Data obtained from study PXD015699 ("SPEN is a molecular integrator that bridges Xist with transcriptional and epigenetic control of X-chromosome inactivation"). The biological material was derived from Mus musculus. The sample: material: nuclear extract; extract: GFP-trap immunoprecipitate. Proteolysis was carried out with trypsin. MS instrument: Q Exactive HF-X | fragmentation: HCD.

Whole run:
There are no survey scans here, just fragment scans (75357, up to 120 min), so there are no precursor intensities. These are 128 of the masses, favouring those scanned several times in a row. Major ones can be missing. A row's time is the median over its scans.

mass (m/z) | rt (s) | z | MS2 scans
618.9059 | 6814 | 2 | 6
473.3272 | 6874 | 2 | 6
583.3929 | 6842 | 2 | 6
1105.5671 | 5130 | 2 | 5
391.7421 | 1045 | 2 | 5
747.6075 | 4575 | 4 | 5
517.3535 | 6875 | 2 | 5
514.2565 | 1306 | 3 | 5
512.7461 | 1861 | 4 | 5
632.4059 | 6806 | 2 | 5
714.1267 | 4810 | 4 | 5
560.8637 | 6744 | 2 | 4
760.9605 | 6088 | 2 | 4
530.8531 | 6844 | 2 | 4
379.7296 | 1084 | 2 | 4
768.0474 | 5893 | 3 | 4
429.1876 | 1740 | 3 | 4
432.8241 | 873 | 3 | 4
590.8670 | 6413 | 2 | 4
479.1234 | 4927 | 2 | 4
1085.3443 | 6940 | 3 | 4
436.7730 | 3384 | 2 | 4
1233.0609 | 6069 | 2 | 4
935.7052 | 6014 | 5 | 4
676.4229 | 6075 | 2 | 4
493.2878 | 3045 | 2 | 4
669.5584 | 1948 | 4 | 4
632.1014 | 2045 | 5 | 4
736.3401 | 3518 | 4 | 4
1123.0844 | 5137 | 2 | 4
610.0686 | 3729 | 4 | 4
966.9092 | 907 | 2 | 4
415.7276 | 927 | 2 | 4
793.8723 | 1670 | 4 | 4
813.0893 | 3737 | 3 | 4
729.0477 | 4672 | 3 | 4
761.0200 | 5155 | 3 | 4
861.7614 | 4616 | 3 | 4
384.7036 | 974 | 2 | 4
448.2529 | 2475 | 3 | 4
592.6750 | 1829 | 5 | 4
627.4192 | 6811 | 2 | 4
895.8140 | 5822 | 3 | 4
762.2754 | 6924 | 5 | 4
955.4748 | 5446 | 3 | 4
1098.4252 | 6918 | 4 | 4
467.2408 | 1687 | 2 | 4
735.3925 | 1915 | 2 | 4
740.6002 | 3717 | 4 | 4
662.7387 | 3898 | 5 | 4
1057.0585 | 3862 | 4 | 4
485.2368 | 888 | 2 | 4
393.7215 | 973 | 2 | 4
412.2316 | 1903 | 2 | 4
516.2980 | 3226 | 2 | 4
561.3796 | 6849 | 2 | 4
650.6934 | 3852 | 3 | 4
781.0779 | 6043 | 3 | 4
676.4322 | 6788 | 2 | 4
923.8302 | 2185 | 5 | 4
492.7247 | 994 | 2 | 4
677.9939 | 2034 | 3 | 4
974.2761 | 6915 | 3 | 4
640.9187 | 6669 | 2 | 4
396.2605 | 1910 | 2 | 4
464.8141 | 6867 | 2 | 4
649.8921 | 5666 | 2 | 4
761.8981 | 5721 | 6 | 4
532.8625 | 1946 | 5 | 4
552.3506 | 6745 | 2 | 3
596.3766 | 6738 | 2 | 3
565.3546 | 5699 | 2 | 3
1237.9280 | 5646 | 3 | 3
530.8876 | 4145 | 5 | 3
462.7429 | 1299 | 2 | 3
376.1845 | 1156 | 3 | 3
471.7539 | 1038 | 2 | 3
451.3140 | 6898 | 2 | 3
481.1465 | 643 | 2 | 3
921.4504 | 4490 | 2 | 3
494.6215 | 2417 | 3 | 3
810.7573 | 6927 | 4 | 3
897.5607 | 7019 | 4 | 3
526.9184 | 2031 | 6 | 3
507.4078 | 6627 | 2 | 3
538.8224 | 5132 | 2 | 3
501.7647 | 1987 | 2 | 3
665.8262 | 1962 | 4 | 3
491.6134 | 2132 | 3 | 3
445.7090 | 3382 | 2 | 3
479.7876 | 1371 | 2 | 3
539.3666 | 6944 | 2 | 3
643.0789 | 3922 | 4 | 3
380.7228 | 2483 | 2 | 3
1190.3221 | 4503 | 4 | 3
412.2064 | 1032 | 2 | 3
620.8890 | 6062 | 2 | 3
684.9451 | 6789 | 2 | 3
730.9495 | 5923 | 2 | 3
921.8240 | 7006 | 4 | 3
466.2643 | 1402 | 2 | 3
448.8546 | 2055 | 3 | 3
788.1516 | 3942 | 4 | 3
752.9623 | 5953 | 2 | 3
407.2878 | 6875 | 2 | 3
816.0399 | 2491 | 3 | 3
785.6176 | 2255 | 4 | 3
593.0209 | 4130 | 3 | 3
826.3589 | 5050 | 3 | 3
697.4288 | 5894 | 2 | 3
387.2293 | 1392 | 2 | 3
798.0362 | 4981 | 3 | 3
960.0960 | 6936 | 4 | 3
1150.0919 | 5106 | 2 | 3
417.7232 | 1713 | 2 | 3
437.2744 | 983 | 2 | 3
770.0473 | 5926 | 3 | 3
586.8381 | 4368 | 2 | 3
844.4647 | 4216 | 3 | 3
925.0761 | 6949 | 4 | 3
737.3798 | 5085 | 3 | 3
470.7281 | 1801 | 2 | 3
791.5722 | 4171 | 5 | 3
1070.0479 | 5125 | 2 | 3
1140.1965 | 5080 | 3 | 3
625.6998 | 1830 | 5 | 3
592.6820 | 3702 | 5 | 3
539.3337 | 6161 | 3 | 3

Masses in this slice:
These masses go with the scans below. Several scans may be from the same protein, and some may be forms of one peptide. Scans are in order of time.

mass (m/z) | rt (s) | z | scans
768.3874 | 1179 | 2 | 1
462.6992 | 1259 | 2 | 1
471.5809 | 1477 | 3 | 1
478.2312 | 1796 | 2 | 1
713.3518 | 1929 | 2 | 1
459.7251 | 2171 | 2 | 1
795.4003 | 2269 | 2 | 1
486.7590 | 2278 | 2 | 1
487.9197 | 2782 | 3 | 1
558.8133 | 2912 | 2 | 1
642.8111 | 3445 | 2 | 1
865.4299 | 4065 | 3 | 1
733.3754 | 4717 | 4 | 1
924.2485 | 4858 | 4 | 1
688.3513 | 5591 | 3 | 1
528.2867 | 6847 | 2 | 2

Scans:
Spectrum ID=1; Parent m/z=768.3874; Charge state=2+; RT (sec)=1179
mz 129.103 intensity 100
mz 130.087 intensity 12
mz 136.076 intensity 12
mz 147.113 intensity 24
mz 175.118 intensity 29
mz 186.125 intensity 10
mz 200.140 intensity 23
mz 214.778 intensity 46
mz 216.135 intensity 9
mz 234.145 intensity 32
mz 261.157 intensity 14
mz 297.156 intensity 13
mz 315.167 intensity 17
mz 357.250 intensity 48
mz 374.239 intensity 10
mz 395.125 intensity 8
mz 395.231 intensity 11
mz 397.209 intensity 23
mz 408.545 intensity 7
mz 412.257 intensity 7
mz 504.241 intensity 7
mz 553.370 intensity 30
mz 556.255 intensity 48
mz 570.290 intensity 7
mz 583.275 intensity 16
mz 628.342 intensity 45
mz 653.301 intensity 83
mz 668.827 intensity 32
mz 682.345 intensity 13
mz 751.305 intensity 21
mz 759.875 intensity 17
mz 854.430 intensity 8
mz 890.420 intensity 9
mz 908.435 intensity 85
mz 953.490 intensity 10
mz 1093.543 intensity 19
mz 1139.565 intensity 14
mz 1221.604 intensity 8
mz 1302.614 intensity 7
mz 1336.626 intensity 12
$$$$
Peak identities: 147.113 is y1+ +K | 234.145 is y2+ +S | 397.209 is y3+ +Y | 583.275 is y5+ +GE | 682.345 is y6+ +V | 908.435 is y8+ +PE | 1093.543 is y10+ +GK | 1221.604 is y11+ +Q | 1336.626 is y12+ +D | 668.827 is y12++ | 200.140 is b2+ +AK | 315.167 is b3+ +D | 628.342 is b6+ +QGK | 854.430 is b8+ +PE | 953.490 is b9+ +V | 1139.565 is b11+ +GE | 570.290 is b11++ | 1302.614 is b12+ +Y | 129.103 is y1-H2O+ | 130.087 is y1-NH3+ | 216.135 is y2-H2O+ | 890.420 is y8-H2O+ | 297.156 is b3-H2O+ | 759.875 is precursor-NH3++ | 186.125 is GK internal | 136.076 is imm(Y)
Sequences that fit:
1. AKDQGKPEVGEYSK [secure]
Protein: Citron Rho-interacting kinase (Cit, P49025)

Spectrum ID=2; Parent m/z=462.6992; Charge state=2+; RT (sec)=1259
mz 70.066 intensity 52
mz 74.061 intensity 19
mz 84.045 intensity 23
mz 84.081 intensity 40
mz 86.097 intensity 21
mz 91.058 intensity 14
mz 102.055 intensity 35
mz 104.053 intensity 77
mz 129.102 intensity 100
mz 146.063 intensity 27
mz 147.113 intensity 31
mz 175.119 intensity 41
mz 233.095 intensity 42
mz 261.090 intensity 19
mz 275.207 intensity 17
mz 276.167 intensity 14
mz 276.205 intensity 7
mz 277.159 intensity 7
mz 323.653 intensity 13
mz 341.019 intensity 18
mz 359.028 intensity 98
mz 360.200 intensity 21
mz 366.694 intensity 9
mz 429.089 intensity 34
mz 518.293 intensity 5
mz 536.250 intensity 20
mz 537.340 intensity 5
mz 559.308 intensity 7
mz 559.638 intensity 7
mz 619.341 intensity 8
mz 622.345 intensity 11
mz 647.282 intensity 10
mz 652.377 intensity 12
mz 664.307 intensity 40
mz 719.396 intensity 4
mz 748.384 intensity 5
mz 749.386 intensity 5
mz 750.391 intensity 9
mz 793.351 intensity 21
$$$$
Peak identities: 175.119 is y1+ +R | 276.167 is y2+ +T | 536.250 is y4+ +EM | 664.307 is y5+ +Q | 793.351 is y6+ +E | 261.090 is b2+ +ME | 647.282 is y5-NH3+ | 323.653 is y5-H2O++ | 233.095 is a2+ | 74.061 is imm(T) | 84.045 is imm(E-H2O) | 102.055 is imm(E) | 104.053 is imm(M)
Sequences that fit:
1. MEQEMTR [secure]
Protein: Citron Rho-interacting kinase (Cit, P49025)

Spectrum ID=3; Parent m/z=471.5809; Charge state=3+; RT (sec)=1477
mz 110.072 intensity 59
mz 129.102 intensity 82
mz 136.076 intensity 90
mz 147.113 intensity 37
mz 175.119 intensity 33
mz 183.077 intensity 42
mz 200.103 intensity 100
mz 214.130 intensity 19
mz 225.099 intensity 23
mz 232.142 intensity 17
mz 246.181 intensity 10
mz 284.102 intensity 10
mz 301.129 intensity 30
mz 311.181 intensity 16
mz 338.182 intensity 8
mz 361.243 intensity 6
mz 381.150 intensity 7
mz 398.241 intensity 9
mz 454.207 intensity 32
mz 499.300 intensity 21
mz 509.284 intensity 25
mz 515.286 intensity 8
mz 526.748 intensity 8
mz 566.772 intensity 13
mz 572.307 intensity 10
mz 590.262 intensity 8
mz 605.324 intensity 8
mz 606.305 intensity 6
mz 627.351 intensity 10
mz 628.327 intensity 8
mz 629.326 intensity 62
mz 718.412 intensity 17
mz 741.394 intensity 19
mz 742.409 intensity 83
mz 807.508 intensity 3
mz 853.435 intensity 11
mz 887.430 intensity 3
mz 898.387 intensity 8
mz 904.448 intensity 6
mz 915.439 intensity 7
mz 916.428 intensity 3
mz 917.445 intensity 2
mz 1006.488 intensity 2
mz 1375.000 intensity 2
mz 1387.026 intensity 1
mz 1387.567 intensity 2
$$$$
Peak identities: 147.113 is y1+ +K | 361.243 is y3+ +IT | 627.351 is y5+ +EH | 741.394 is y6+ +N | 904.448 is y7+ +Y | 214.130 is b2+ +RG | 311.181 is b3+ +P | 509.284 is b5+ +PT | 915.439 is b8+ +YNE | 526.748 is b9++ +H | 129.102 is y1-H2O+ | 887.430 is y7-NH3+ | 381.150 is NEH internal | 110.072 is imm(H) | 136.076 is imm(Y)
Sequences that fit:
1. RGPPTYNEHITK [secure]
Protein: Citron Rho-interacting kinase (Cit, P49025)

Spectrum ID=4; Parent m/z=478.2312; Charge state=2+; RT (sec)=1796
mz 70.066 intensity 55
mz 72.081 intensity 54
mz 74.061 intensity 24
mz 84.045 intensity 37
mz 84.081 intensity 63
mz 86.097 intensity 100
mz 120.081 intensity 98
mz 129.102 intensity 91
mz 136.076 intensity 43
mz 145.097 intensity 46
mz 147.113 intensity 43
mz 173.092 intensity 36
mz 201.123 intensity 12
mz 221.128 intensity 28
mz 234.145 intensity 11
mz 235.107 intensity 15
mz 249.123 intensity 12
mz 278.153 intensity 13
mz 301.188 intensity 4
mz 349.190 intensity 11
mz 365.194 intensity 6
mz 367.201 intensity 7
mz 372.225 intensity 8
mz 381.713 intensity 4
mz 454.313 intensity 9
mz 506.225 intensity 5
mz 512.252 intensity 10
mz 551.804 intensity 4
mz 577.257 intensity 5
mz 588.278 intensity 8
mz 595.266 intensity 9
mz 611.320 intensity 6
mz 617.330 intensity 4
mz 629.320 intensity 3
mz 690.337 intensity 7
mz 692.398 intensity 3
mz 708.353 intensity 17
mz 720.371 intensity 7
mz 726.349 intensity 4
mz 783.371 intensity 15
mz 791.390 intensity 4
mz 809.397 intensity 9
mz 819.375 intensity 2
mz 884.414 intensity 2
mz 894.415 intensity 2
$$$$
Peak identities: 147.113 is y1+ +K | 278.153 is y2+ +M | 349.190 is y3+ +A | 512.252 is y4+ +Y | 611.320 is y5+ +V | 726.349 is y6+ +D | 783.371 is y7+ +G | 884.414 is y8+ +T | 173.092 is b2+ +AT | 129.102 is y1-H2O+ | 145.097 is a2+ | 72.081 is imm(V) | 74.061 is imm(T) | 84.081 is imm(K-NH3) | 136.076 is imm(Y)
Sequences that fit:
1. ATGDVYAMK [secure]
Protein: Citron Rho-interacting kinase (Cit, P49025)

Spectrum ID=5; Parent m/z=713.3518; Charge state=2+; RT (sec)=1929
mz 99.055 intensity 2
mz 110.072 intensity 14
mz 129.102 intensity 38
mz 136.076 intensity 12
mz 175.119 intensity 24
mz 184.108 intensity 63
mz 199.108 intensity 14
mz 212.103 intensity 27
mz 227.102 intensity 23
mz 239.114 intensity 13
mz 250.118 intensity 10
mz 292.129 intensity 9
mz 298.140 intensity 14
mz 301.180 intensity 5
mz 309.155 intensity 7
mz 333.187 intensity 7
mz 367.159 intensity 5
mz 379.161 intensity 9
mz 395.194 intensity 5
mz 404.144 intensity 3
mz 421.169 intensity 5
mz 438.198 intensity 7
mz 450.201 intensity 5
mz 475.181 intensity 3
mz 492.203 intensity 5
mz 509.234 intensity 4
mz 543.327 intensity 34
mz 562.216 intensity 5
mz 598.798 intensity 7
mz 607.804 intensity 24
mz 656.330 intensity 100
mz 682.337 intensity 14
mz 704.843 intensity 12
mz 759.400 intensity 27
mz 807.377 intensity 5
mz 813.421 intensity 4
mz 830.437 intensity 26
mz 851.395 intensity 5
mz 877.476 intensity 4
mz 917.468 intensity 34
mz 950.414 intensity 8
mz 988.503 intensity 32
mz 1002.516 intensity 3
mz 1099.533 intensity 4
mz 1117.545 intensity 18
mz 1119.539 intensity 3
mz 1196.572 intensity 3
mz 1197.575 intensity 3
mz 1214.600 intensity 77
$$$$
Peak identities: 175.119 is y1+ +R | 333.187 is y3+ +AS | 543.327 is y5+ +PI | 759.400 is y7+ +SE | 830.437 is y8+ +A | 917.468 is y9+ +S | 988.503 is y10+ +A | 1117.545 is y11+ +E | 1214.600 is y12+ +P | 607.804 is y12++ | 656.330 is y13++ +P | 212.103 is b2+ +NP | 309.155 is b3+ +P | 438.198 is b4+ +E | 509.234 is b5+ +A | 1099.533 is y11-H2O+ | 1197.575 is y12-NH3+ | 598.798 is y12-H2O++ | 292.129 is b3-NH3+ | 421.169 is b4-NH3+ | 184.108 is a2+ | 704.843 is precursor-NH3++ | 199.108 is PE-CO internal | 227.102 is PE internal | 298.140 is PEA internal | 395.194 is PPEA internal
Sequences that fit:
1. NPPEASASEPIASR [secure]
Protein: Citron Rho-interacting kinase (Cit, P49025)

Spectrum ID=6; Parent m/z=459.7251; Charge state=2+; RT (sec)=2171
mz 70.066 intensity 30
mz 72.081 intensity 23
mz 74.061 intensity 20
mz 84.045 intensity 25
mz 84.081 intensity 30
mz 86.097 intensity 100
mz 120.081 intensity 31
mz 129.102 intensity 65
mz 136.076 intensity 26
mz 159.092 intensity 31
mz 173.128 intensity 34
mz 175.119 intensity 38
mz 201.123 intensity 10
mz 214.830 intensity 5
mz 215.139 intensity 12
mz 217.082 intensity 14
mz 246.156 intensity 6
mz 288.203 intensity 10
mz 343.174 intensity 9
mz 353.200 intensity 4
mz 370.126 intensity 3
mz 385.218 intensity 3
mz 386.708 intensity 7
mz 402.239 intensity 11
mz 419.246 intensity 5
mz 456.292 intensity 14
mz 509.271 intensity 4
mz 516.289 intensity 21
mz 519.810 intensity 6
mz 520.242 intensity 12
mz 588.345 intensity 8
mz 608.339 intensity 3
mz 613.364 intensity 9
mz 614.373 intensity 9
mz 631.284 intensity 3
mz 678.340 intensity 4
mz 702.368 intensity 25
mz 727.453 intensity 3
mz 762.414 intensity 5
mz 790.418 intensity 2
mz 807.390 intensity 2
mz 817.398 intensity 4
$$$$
Peak identities: 175.119 is y1+ +R | 288.203 is y2+ +I | 516.289 is y4+ +NN | 702.368 is y5+ +W | 817.398 is y6+ +D | 217.082 is b2+ +TD | 385.218 is y3-NH3+ | 343.174 is y5-NH3++ | 74.061 is a1+ | 86.097 is imm(L/I) | 159.092 is imm(W)
Sequences that fit:
1. TDWNNIR [secure]
Protein: Citron Rho-interacting kinase (Cit, P49025)

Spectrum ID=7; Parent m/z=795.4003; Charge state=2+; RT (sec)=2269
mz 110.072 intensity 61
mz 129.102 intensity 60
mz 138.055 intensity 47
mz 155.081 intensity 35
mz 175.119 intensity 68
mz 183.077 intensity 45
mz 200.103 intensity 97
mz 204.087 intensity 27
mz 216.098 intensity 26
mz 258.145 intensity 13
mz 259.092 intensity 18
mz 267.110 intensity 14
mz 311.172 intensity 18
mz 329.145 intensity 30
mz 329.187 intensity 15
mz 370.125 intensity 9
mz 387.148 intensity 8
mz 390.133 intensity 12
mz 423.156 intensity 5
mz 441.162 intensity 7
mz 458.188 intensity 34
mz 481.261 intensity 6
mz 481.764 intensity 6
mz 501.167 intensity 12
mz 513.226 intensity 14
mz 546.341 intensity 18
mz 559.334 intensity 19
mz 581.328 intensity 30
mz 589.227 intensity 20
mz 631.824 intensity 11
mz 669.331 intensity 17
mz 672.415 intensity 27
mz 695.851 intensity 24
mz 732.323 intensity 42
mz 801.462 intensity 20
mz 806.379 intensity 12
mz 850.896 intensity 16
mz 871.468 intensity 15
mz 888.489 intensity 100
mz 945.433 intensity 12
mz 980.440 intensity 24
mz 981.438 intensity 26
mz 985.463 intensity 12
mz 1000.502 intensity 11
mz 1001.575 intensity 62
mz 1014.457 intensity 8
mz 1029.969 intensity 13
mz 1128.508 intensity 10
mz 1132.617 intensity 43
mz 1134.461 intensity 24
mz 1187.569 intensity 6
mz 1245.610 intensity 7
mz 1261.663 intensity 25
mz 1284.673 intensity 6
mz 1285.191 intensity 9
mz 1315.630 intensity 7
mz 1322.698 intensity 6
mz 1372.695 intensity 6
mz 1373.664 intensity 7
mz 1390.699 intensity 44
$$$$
Peak identities: 559.334 is y4+ | 672.415 is y5+ +L | 801.462 is y6+ +E | 888.489 is y7+ +S | 1001.575 is y8+ +I | 1132.617 is y9+ +M | 1261.663 is y10+ +E | 1390.699 is y11+ +E | 695.851 is y11++ | 200.103 is b2+ +AQ | 329.145 is b3+ +E | 458.188 is b4+ +E | 589.227 is b5+ +M | 1187.569 is b10+ | 1315.630 is b11+ +Q | 129.102 is y1-H2O+ | 258.145 is y2-NH3+ | 871.468 is y7-NH3+ | 1372.695 is y11-H2O+ | 1373.664 is y11-NH3+ | 183.077 is b2-NH3+ | 441.162 is b4-NH3+ | 259.092 is EE internal | 387.148 is QEE internal | 390.133 is EEM internal
Sequences that fit:
1. AQEEMISELRQQK [secure]
Protein: Citron Rho-interacting kinase (Cit, P49025)

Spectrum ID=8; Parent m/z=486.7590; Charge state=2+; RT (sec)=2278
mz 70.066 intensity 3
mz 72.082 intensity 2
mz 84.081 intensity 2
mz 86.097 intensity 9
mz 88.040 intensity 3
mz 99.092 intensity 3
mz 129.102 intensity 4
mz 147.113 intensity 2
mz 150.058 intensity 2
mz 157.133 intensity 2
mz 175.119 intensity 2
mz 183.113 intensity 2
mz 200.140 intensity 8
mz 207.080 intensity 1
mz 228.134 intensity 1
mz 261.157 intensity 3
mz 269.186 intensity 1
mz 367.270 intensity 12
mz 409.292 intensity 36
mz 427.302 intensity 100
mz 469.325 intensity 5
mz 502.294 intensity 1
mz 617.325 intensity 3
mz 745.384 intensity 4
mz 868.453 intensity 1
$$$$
Peak identities: 175.119 is y1+ +R | 502.294 is y4+ +VVE | 617.325 is y5+ +D | 745.384 is y6+ +Q | 228.134 is b2+ +NL | 200.140 is a2+ | 72.082 is imm(V) | 86.097 is imm(L/I) | 88.040 is imm(D)
Sequences that fit:
1. NLQDVVER [probable]
Protein: DNA ligase 3 (Lig3, P97386)

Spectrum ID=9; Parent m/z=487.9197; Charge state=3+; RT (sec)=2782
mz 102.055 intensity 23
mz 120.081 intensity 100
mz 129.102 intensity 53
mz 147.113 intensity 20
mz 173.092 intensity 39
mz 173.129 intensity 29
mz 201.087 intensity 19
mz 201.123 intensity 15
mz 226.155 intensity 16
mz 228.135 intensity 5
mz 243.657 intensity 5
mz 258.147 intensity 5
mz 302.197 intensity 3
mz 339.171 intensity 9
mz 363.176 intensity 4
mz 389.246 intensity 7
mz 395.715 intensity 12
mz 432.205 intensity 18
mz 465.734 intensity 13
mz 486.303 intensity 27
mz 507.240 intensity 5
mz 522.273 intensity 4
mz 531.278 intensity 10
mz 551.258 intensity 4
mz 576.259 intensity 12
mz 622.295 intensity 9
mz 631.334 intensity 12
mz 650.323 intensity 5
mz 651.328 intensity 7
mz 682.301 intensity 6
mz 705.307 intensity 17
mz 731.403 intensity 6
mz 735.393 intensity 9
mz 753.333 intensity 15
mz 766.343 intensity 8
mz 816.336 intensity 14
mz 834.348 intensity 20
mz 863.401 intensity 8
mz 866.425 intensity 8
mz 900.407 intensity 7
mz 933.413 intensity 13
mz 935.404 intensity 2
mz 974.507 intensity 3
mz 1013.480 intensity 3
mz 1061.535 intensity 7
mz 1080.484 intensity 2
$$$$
Peak identities: 147.113 is y1+ +K | 389.246 is y3+ +LE | 731.403 is y6+ +LND | 974.507 is y8+ +DK | 1061.535 is y9+ +S | 531.278 is y9++ | 631.334 is y11++ +SL | 201.087 is b2+ +AE | 129.102 is y1-H2O+ | 258.147 is y2-H2O+ | 522.273 is y9-H2O++ | 173.092 is a2+ | 102.055 is imm(E)
Sequences that fit:
1. AESLSDKLNDLEK [secure]
Protein: Citron Rho-interacting kinase (Cit, P49025)

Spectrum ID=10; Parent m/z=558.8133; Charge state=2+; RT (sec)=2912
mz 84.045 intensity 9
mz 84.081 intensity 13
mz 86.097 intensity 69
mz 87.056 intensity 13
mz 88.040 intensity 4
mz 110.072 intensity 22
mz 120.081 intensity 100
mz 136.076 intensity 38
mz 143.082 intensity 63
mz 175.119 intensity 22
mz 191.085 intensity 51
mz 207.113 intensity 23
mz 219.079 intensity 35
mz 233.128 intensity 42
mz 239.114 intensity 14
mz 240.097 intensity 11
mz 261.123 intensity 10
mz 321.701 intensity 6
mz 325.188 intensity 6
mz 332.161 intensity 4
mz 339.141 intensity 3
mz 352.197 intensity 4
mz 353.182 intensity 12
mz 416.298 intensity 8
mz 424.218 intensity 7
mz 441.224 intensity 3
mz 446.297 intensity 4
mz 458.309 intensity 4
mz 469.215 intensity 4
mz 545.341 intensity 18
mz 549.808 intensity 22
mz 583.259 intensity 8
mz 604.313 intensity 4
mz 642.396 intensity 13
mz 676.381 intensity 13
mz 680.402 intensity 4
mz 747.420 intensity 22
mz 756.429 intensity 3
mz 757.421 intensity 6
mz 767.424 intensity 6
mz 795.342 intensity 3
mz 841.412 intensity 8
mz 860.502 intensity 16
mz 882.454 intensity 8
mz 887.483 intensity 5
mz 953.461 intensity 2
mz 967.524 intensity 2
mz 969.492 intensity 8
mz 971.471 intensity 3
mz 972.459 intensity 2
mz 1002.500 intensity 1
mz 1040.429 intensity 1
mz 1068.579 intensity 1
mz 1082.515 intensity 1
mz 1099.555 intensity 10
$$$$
Peak identities: 175.119 is y1+ +R | 458.309 is y4+ +AIV | 545.341 is y5+ +S | 676.381 is y6+ +M | 747.420 is y7+ +A | 860.502 is y8+ +I | 239.114 is b2-H2O+ | 240.097 is b2-NH3+ | 352.197 is b3-H2O+ | 353.182 is b3-NH3+ | 424.218 is b4-NH3+ | 549.808 is precursor-H2O++ | 84.045 is imm(Q-NH3) | 86.097 is imm(L/I)
Sequences that fit:
1. QQIAMSAIVR [secure]
Protein: Citron Rho-interacting kinase (Cit, P49025)

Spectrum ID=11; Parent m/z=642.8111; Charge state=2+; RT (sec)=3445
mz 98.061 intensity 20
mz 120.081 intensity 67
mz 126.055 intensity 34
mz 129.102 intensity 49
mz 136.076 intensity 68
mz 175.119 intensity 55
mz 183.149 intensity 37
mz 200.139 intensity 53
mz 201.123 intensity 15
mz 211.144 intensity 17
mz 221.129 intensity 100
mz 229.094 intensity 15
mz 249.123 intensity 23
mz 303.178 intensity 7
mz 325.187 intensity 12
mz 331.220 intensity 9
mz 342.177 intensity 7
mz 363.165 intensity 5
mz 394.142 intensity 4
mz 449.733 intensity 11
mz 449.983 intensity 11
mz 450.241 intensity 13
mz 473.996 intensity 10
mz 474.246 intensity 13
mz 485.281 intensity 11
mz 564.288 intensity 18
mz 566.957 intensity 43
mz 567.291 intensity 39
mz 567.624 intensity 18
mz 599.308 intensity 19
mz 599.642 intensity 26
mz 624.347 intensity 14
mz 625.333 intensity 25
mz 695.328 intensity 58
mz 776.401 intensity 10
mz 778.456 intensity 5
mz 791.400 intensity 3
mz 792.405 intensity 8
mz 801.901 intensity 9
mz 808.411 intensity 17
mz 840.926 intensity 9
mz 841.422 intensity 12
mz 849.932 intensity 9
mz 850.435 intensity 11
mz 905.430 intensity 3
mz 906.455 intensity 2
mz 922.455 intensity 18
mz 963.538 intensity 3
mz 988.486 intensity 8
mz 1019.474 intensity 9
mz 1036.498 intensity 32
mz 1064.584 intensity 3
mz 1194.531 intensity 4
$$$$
Peak identities: 175.119 is y1+ +R | 303.178 is y2+ +Q | 450.241 is y3+ +F | 564.288 is y4+ +N | 695.328 is y5+ +M | 808.411 is y6+ +I | 922.455 is y7+ +N | 1036.498 is y8+ +N | 249.123 is b2+ +TF | 363.165 is b3+ +N | 905.430 is y7-NH3+ | 1019.474 is y8-NH3+ | 221.129 is a2+ | 342.177 is NNI internal | 120.081 is imm(F)
Sequences that fit:
1. TFNNIMNFQR [secure]
Protein: Citron Rho-interacting kinase (Cit, P49025)

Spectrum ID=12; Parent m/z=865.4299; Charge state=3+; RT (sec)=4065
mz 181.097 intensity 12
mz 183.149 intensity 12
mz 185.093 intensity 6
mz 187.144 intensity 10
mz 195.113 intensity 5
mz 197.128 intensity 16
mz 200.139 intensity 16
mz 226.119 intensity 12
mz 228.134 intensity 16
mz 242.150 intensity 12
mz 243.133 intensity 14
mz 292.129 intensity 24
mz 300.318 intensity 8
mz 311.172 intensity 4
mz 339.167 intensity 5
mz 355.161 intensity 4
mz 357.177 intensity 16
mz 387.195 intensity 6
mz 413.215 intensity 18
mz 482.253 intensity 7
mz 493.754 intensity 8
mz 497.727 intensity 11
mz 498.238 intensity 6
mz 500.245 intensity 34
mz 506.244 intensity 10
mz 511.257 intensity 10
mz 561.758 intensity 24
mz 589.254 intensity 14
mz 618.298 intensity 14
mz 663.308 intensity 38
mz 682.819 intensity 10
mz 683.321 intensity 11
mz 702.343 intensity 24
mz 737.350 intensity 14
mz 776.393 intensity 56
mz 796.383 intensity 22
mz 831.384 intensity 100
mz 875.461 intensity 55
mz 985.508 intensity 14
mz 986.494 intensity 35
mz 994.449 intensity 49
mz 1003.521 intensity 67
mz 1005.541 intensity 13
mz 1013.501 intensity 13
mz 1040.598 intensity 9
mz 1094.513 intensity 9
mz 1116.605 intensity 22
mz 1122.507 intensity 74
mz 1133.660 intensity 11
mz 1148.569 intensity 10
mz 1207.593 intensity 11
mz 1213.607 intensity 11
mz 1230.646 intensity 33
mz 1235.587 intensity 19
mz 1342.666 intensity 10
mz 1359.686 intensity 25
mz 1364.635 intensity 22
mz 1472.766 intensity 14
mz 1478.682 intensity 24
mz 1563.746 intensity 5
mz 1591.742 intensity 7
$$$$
Peak identities: 413.215 is y3+ +HEK | 500.245 is y4+ +S | 663.308 is y5+ +Y | 776.393 is y6+ +L | 875.461 is y7+ +V | 1003.521 is y8+ +Q | 1116.605 is y9+ +I | 1230.646 is y10+ +N | 1359.686 is y11+ +E | 1472.766 is y12+ +L | 387.195 is b3+ +TER | 589.254 is b5+ +SD | 702.343 is b6+ +L | 831.384 is b7+ +E | 994.449 is b8+ +Y | 497.727 is b8++ | 1122.507 is b9+ +Q | 561.758 is b9++ | 1235.587 is b10+ +L | 618.298 is b10++ | 1364.635 is b11+ +E | 682.819 is b11++ | 1478.682 is b12+ +N | 1591.742 is b13+ +I | 796.383 is b13++ | 985.508 is y8-H2O+ | 986.494 is y8-NH3+ | 493.754 is y8-NH3++ | 1342.666 is y11-NH3+ | 1094.513 is a9+ | 1207.593 is a10+ | 200.139 is NI-CO internal | 228.134 is NI internal | 242.150 is QL internal | 243.133 is LE internal | 292.129 is YQ internal | 339.167 is LEN-H2O internal | 357.177 is LEN internal | 683.321 is b11++ M+1
Sequences that fit:
1. TERSDLEYQLENIQVLYSHEK [secure]
Protein: Citron Rho-interacting kinase (Cit, P49025)

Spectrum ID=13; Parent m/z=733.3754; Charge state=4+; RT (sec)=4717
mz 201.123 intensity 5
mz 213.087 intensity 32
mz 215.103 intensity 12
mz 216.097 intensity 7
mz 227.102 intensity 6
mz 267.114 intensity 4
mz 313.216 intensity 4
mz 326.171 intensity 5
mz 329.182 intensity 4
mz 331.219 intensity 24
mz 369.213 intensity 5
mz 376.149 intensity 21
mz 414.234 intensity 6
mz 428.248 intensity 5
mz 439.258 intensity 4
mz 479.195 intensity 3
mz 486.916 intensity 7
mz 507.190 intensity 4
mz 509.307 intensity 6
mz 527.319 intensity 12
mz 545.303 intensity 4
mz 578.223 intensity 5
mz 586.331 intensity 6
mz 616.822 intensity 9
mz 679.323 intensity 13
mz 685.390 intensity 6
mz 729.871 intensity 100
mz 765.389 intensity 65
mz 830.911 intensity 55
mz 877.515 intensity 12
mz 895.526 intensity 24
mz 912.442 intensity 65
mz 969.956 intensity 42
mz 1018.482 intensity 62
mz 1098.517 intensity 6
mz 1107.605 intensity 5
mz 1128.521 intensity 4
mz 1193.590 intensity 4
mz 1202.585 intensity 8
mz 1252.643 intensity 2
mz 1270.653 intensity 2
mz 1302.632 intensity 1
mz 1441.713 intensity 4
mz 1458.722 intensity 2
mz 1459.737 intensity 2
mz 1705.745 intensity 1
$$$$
Peak identities: 331.219 is y2+ +RR | 616.822 is y10++ | 729.871 is y12++ +PE | 486.916 is y12+++ | 765.389 is y13++ +A | 830.911 is y14++ +M | 912.442 is y15++ +Y | 969.956 is y16++ +D | 1018.482 is y17++ +P | 679.323 is y17+++ | 1202.585 is y21++ | 215.103 is b2+ +VD | 414.234 is b4+ +AK | 527.319 is b5+ +L | 895.526 is b9+ | 1107.605 is b11+ +PD | 1441.713 is y12-NH3+ | 509.307 is b5-H2O+ | 877.515 is b9-H2O+ | 439.258 is b9-H2O++ | 545.303 is b11-H2O++ | 201.123 is TV internal | 213.087 is PD internal | 227.102 is PE internal | 326.171 is PEV internal | 369.213 is PIGT internal | 376.149 is PDY internal | 428.248 is DAKL internal | 507.190 is PDYM internal | 578.223 is PDYMA internal
Sequences that fit:
1. VDAKLPIGTPDYMAPEVLTVMNEDRR [probable]
Protein: Citron Rho-interacting kinase (Cit, P49025)

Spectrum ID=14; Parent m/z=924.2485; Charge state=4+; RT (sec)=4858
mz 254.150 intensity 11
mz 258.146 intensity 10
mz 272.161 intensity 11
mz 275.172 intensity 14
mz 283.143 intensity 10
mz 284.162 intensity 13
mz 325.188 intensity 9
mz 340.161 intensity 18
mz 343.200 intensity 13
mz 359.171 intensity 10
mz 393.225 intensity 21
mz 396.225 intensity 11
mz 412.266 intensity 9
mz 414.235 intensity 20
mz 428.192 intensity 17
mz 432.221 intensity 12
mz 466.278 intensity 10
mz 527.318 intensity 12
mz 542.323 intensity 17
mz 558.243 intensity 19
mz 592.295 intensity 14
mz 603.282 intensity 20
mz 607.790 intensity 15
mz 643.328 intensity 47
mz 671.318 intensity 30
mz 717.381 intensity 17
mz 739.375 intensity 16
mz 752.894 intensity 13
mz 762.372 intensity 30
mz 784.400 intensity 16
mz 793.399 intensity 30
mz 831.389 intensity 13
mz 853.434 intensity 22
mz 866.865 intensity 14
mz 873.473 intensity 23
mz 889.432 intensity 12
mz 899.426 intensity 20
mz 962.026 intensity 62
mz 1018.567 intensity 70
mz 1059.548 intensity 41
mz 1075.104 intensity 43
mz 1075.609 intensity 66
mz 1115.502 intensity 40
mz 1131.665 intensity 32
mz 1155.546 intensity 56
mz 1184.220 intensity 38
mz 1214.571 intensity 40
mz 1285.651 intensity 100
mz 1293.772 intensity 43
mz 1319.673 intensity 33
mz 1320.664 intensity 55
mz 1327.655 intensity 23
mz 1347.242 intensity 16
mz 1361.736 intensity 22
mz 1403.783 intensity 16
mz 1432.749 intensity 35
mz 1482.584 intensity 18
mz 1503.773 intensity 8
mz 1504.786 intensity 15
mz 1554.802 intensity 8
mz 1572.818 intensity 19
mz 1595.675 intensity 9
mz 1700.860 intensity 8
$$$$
Peak identities: 412.266 is y3+ +HKK | 542.323 is y10++ | 1293.772 is y12+ +PL | 527.318 is y15+++ +TGK | 962.026 is y18++ +DNN | 1018.567 is y19++ +I | 1075.104 is y20++ +L | 1131.665 is y21++ +L | 889.432 is b9+ | 1554.802 is b30-H2O++ | 1075.609 is y20++ M+1
Sequences that fit:
1. AFPGGQSMILDSEVLLIDNNTGKPLPFGTLGVHKK [probable]
Protein: DNA ligase 3 (Lig3, P97386)
Apparently also in the isolation window: ASLAAILEHSLFSTEQK (2+), giving 272.161 is b3+ | 275.172 is y2+ | 343.200 is b4+ | 414.235 is b5+ | 592.295 is y5+

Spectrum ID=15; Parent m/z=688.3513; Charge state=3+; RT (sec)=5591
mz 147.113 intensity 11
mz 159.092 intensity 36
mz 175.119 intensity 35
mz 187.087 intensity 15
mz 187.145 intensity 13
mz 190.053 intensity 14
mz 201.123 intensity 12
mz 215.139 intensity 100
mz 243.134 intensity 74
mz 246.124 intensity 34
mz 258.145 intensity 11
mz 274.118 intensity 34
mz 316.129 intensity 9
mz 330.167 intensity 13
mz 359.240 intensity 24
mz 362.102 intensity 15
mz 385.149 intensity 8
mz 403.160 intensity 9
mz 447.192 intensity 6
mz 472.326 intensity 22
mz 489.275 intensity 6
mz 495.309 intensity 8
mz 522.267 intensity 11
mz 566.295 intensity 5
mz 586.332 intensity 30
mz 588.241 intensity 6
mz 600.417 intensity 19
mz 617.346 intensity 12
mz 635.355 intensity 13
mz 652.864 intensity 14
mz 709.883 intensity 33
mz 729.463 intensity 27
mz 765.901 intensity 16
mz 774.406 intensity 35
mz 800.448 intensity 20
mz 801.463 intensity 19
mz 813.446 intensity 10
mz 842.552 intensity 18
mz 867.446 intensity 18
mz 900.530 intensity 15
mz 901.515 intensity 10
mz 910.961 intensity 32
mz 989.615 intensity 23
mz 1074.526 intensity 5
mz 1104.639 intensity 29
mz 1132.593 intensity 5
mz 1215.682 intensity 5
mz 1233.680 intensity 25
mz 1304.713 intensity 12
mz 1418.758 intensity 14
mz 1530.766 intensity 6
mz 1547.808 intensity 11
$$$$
Peak identities: 175.119 is y1+ +R | 359.240 is y3+ +AL | 472.326 is y4+ +L | 600.417 is y5+ +K | 729.463 is y6+ +E | 842.552 is y7+ +L | 989.615 is y8+ +F | 495.309 is y8++ | 1104.639 is y9+ +D | 1233.680 is y10+ +E | 617.346 is y10++ | 1304.713 is y11+ +A | 652.864 is y11++ | 1418.758 is y12+ +N | 709.883 is y12++ | 1547.808 is y13+ +E | 774.406 is y13++ | 867.446 is y14++ +W | 910.961 is y15++ +S | 243.134 is b2+ +IE | 330.167 is b3+ +S | 1215.682 is y10-H2O+ | 1530.766 is y13-NH3+ | 765.901 is y13-NH3++ | 215.139 is a2+ | 246.124 is SW-CO internal | 258.145 is EK internal | 274.118 is SW internal | 316.129 is WE internal | 385.149 is ESW-H2O internal | 403.160 is ESW internal | 159.092 is imm(W)
Sequences that fit:
1. IESWENAEDFLEKLALR [secure]
Protein: Nucleolar GTP-binding protein 2 (Gnl2, Q99LH1)

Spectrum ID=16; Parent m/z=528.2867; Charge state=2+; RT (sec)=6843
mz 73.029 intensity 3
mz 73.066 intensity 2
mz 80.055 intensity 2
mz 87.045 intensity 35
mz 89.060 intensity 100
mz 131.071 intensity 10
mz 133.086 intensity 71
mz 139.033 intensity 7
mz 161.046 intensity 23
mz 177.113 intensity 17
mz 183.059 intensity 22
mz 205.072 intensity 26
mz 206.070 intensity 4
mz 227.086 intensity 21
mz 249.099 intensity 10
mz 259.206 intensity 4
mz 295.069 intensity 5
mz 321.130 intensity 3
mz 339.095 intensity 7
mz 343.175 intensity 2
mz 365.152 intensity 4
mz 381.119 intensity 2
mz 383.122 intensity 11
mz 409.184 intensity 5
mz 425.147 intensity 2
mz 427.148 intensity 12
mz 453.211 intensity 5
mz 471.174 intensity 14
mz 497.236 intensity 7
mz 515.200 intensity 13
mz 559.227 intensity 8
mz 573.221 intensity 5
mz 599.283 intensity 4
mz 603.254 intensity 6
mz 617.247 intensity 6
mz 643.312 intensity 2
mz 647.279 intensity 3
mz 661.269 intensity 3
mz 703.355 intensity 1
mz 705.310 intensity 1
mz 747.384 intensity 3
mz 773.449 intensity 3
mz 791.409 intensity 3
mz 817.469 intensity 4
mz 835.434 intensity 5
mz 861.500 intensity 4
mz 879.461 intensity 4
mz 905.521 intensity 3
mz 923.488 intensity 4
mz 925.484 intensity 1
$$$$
Peak identities: none
Sequences that fit: unassigned

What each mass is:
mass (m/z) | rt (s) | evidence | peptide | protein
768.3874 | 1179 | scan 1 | AKDQGKPEVGEYSK | Cit
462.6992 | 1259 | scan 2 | MEQEMTR | Cit
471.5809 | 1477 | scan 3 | RGPPTYNEHITK | Cit
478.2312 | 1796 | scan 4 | ATGDVYAMK | Cit
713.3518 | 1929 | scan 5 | NPPEASASEPIASR | Cit
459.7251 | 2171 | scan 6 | TDWNNIR | Cit
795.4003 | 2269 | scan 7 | AQEEMISELRQQK | Cit
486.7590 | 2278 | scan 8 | NLQDVVER | Lig3
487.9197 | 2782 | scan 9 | AESLSDKLNDLEK | Cit
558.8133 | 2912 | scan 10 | QQIAMSAIVR | Cit
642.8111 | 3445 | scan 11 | TFNNIMNFQR | Cit
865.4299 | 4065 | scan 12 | TERSDLEYQLENIQVLYSHEK | Cit
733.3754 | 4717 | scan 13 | VDAKLPIGTPDYMAPEVLTVMNEDRR | Cit
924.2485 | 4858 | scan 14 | AFPGGQSMILDSEVLLIDNNTGKPLPFGTLGVHKK | Lig3
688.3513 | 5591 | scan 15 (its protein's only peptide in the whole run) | IESWENAEDFLEKLALR | Gnl2 (rests on one peptide)
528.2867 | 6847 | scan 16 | unknown | -

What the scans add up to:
- Scans 1, 2, 3, 4, 5, 6, 7, 9, 10, 11, 12 and 13: 12 peptides of Citron Rho-interacting kinase (Cit, P49025). These scans cover residues 10-23, 118-126, 251-276, 310-319, 362-368, 467-473, 612-625, 845-857, 1155-1167, 1230-1250, 1338-1347 and 1950-1961 of its 2055 residues.
- Scans 8 and 14: 2 peptides of DNA ligase 3 (Lig3, P97386). These scans cover residues 451-458 and 553-587 of its 1015 residues.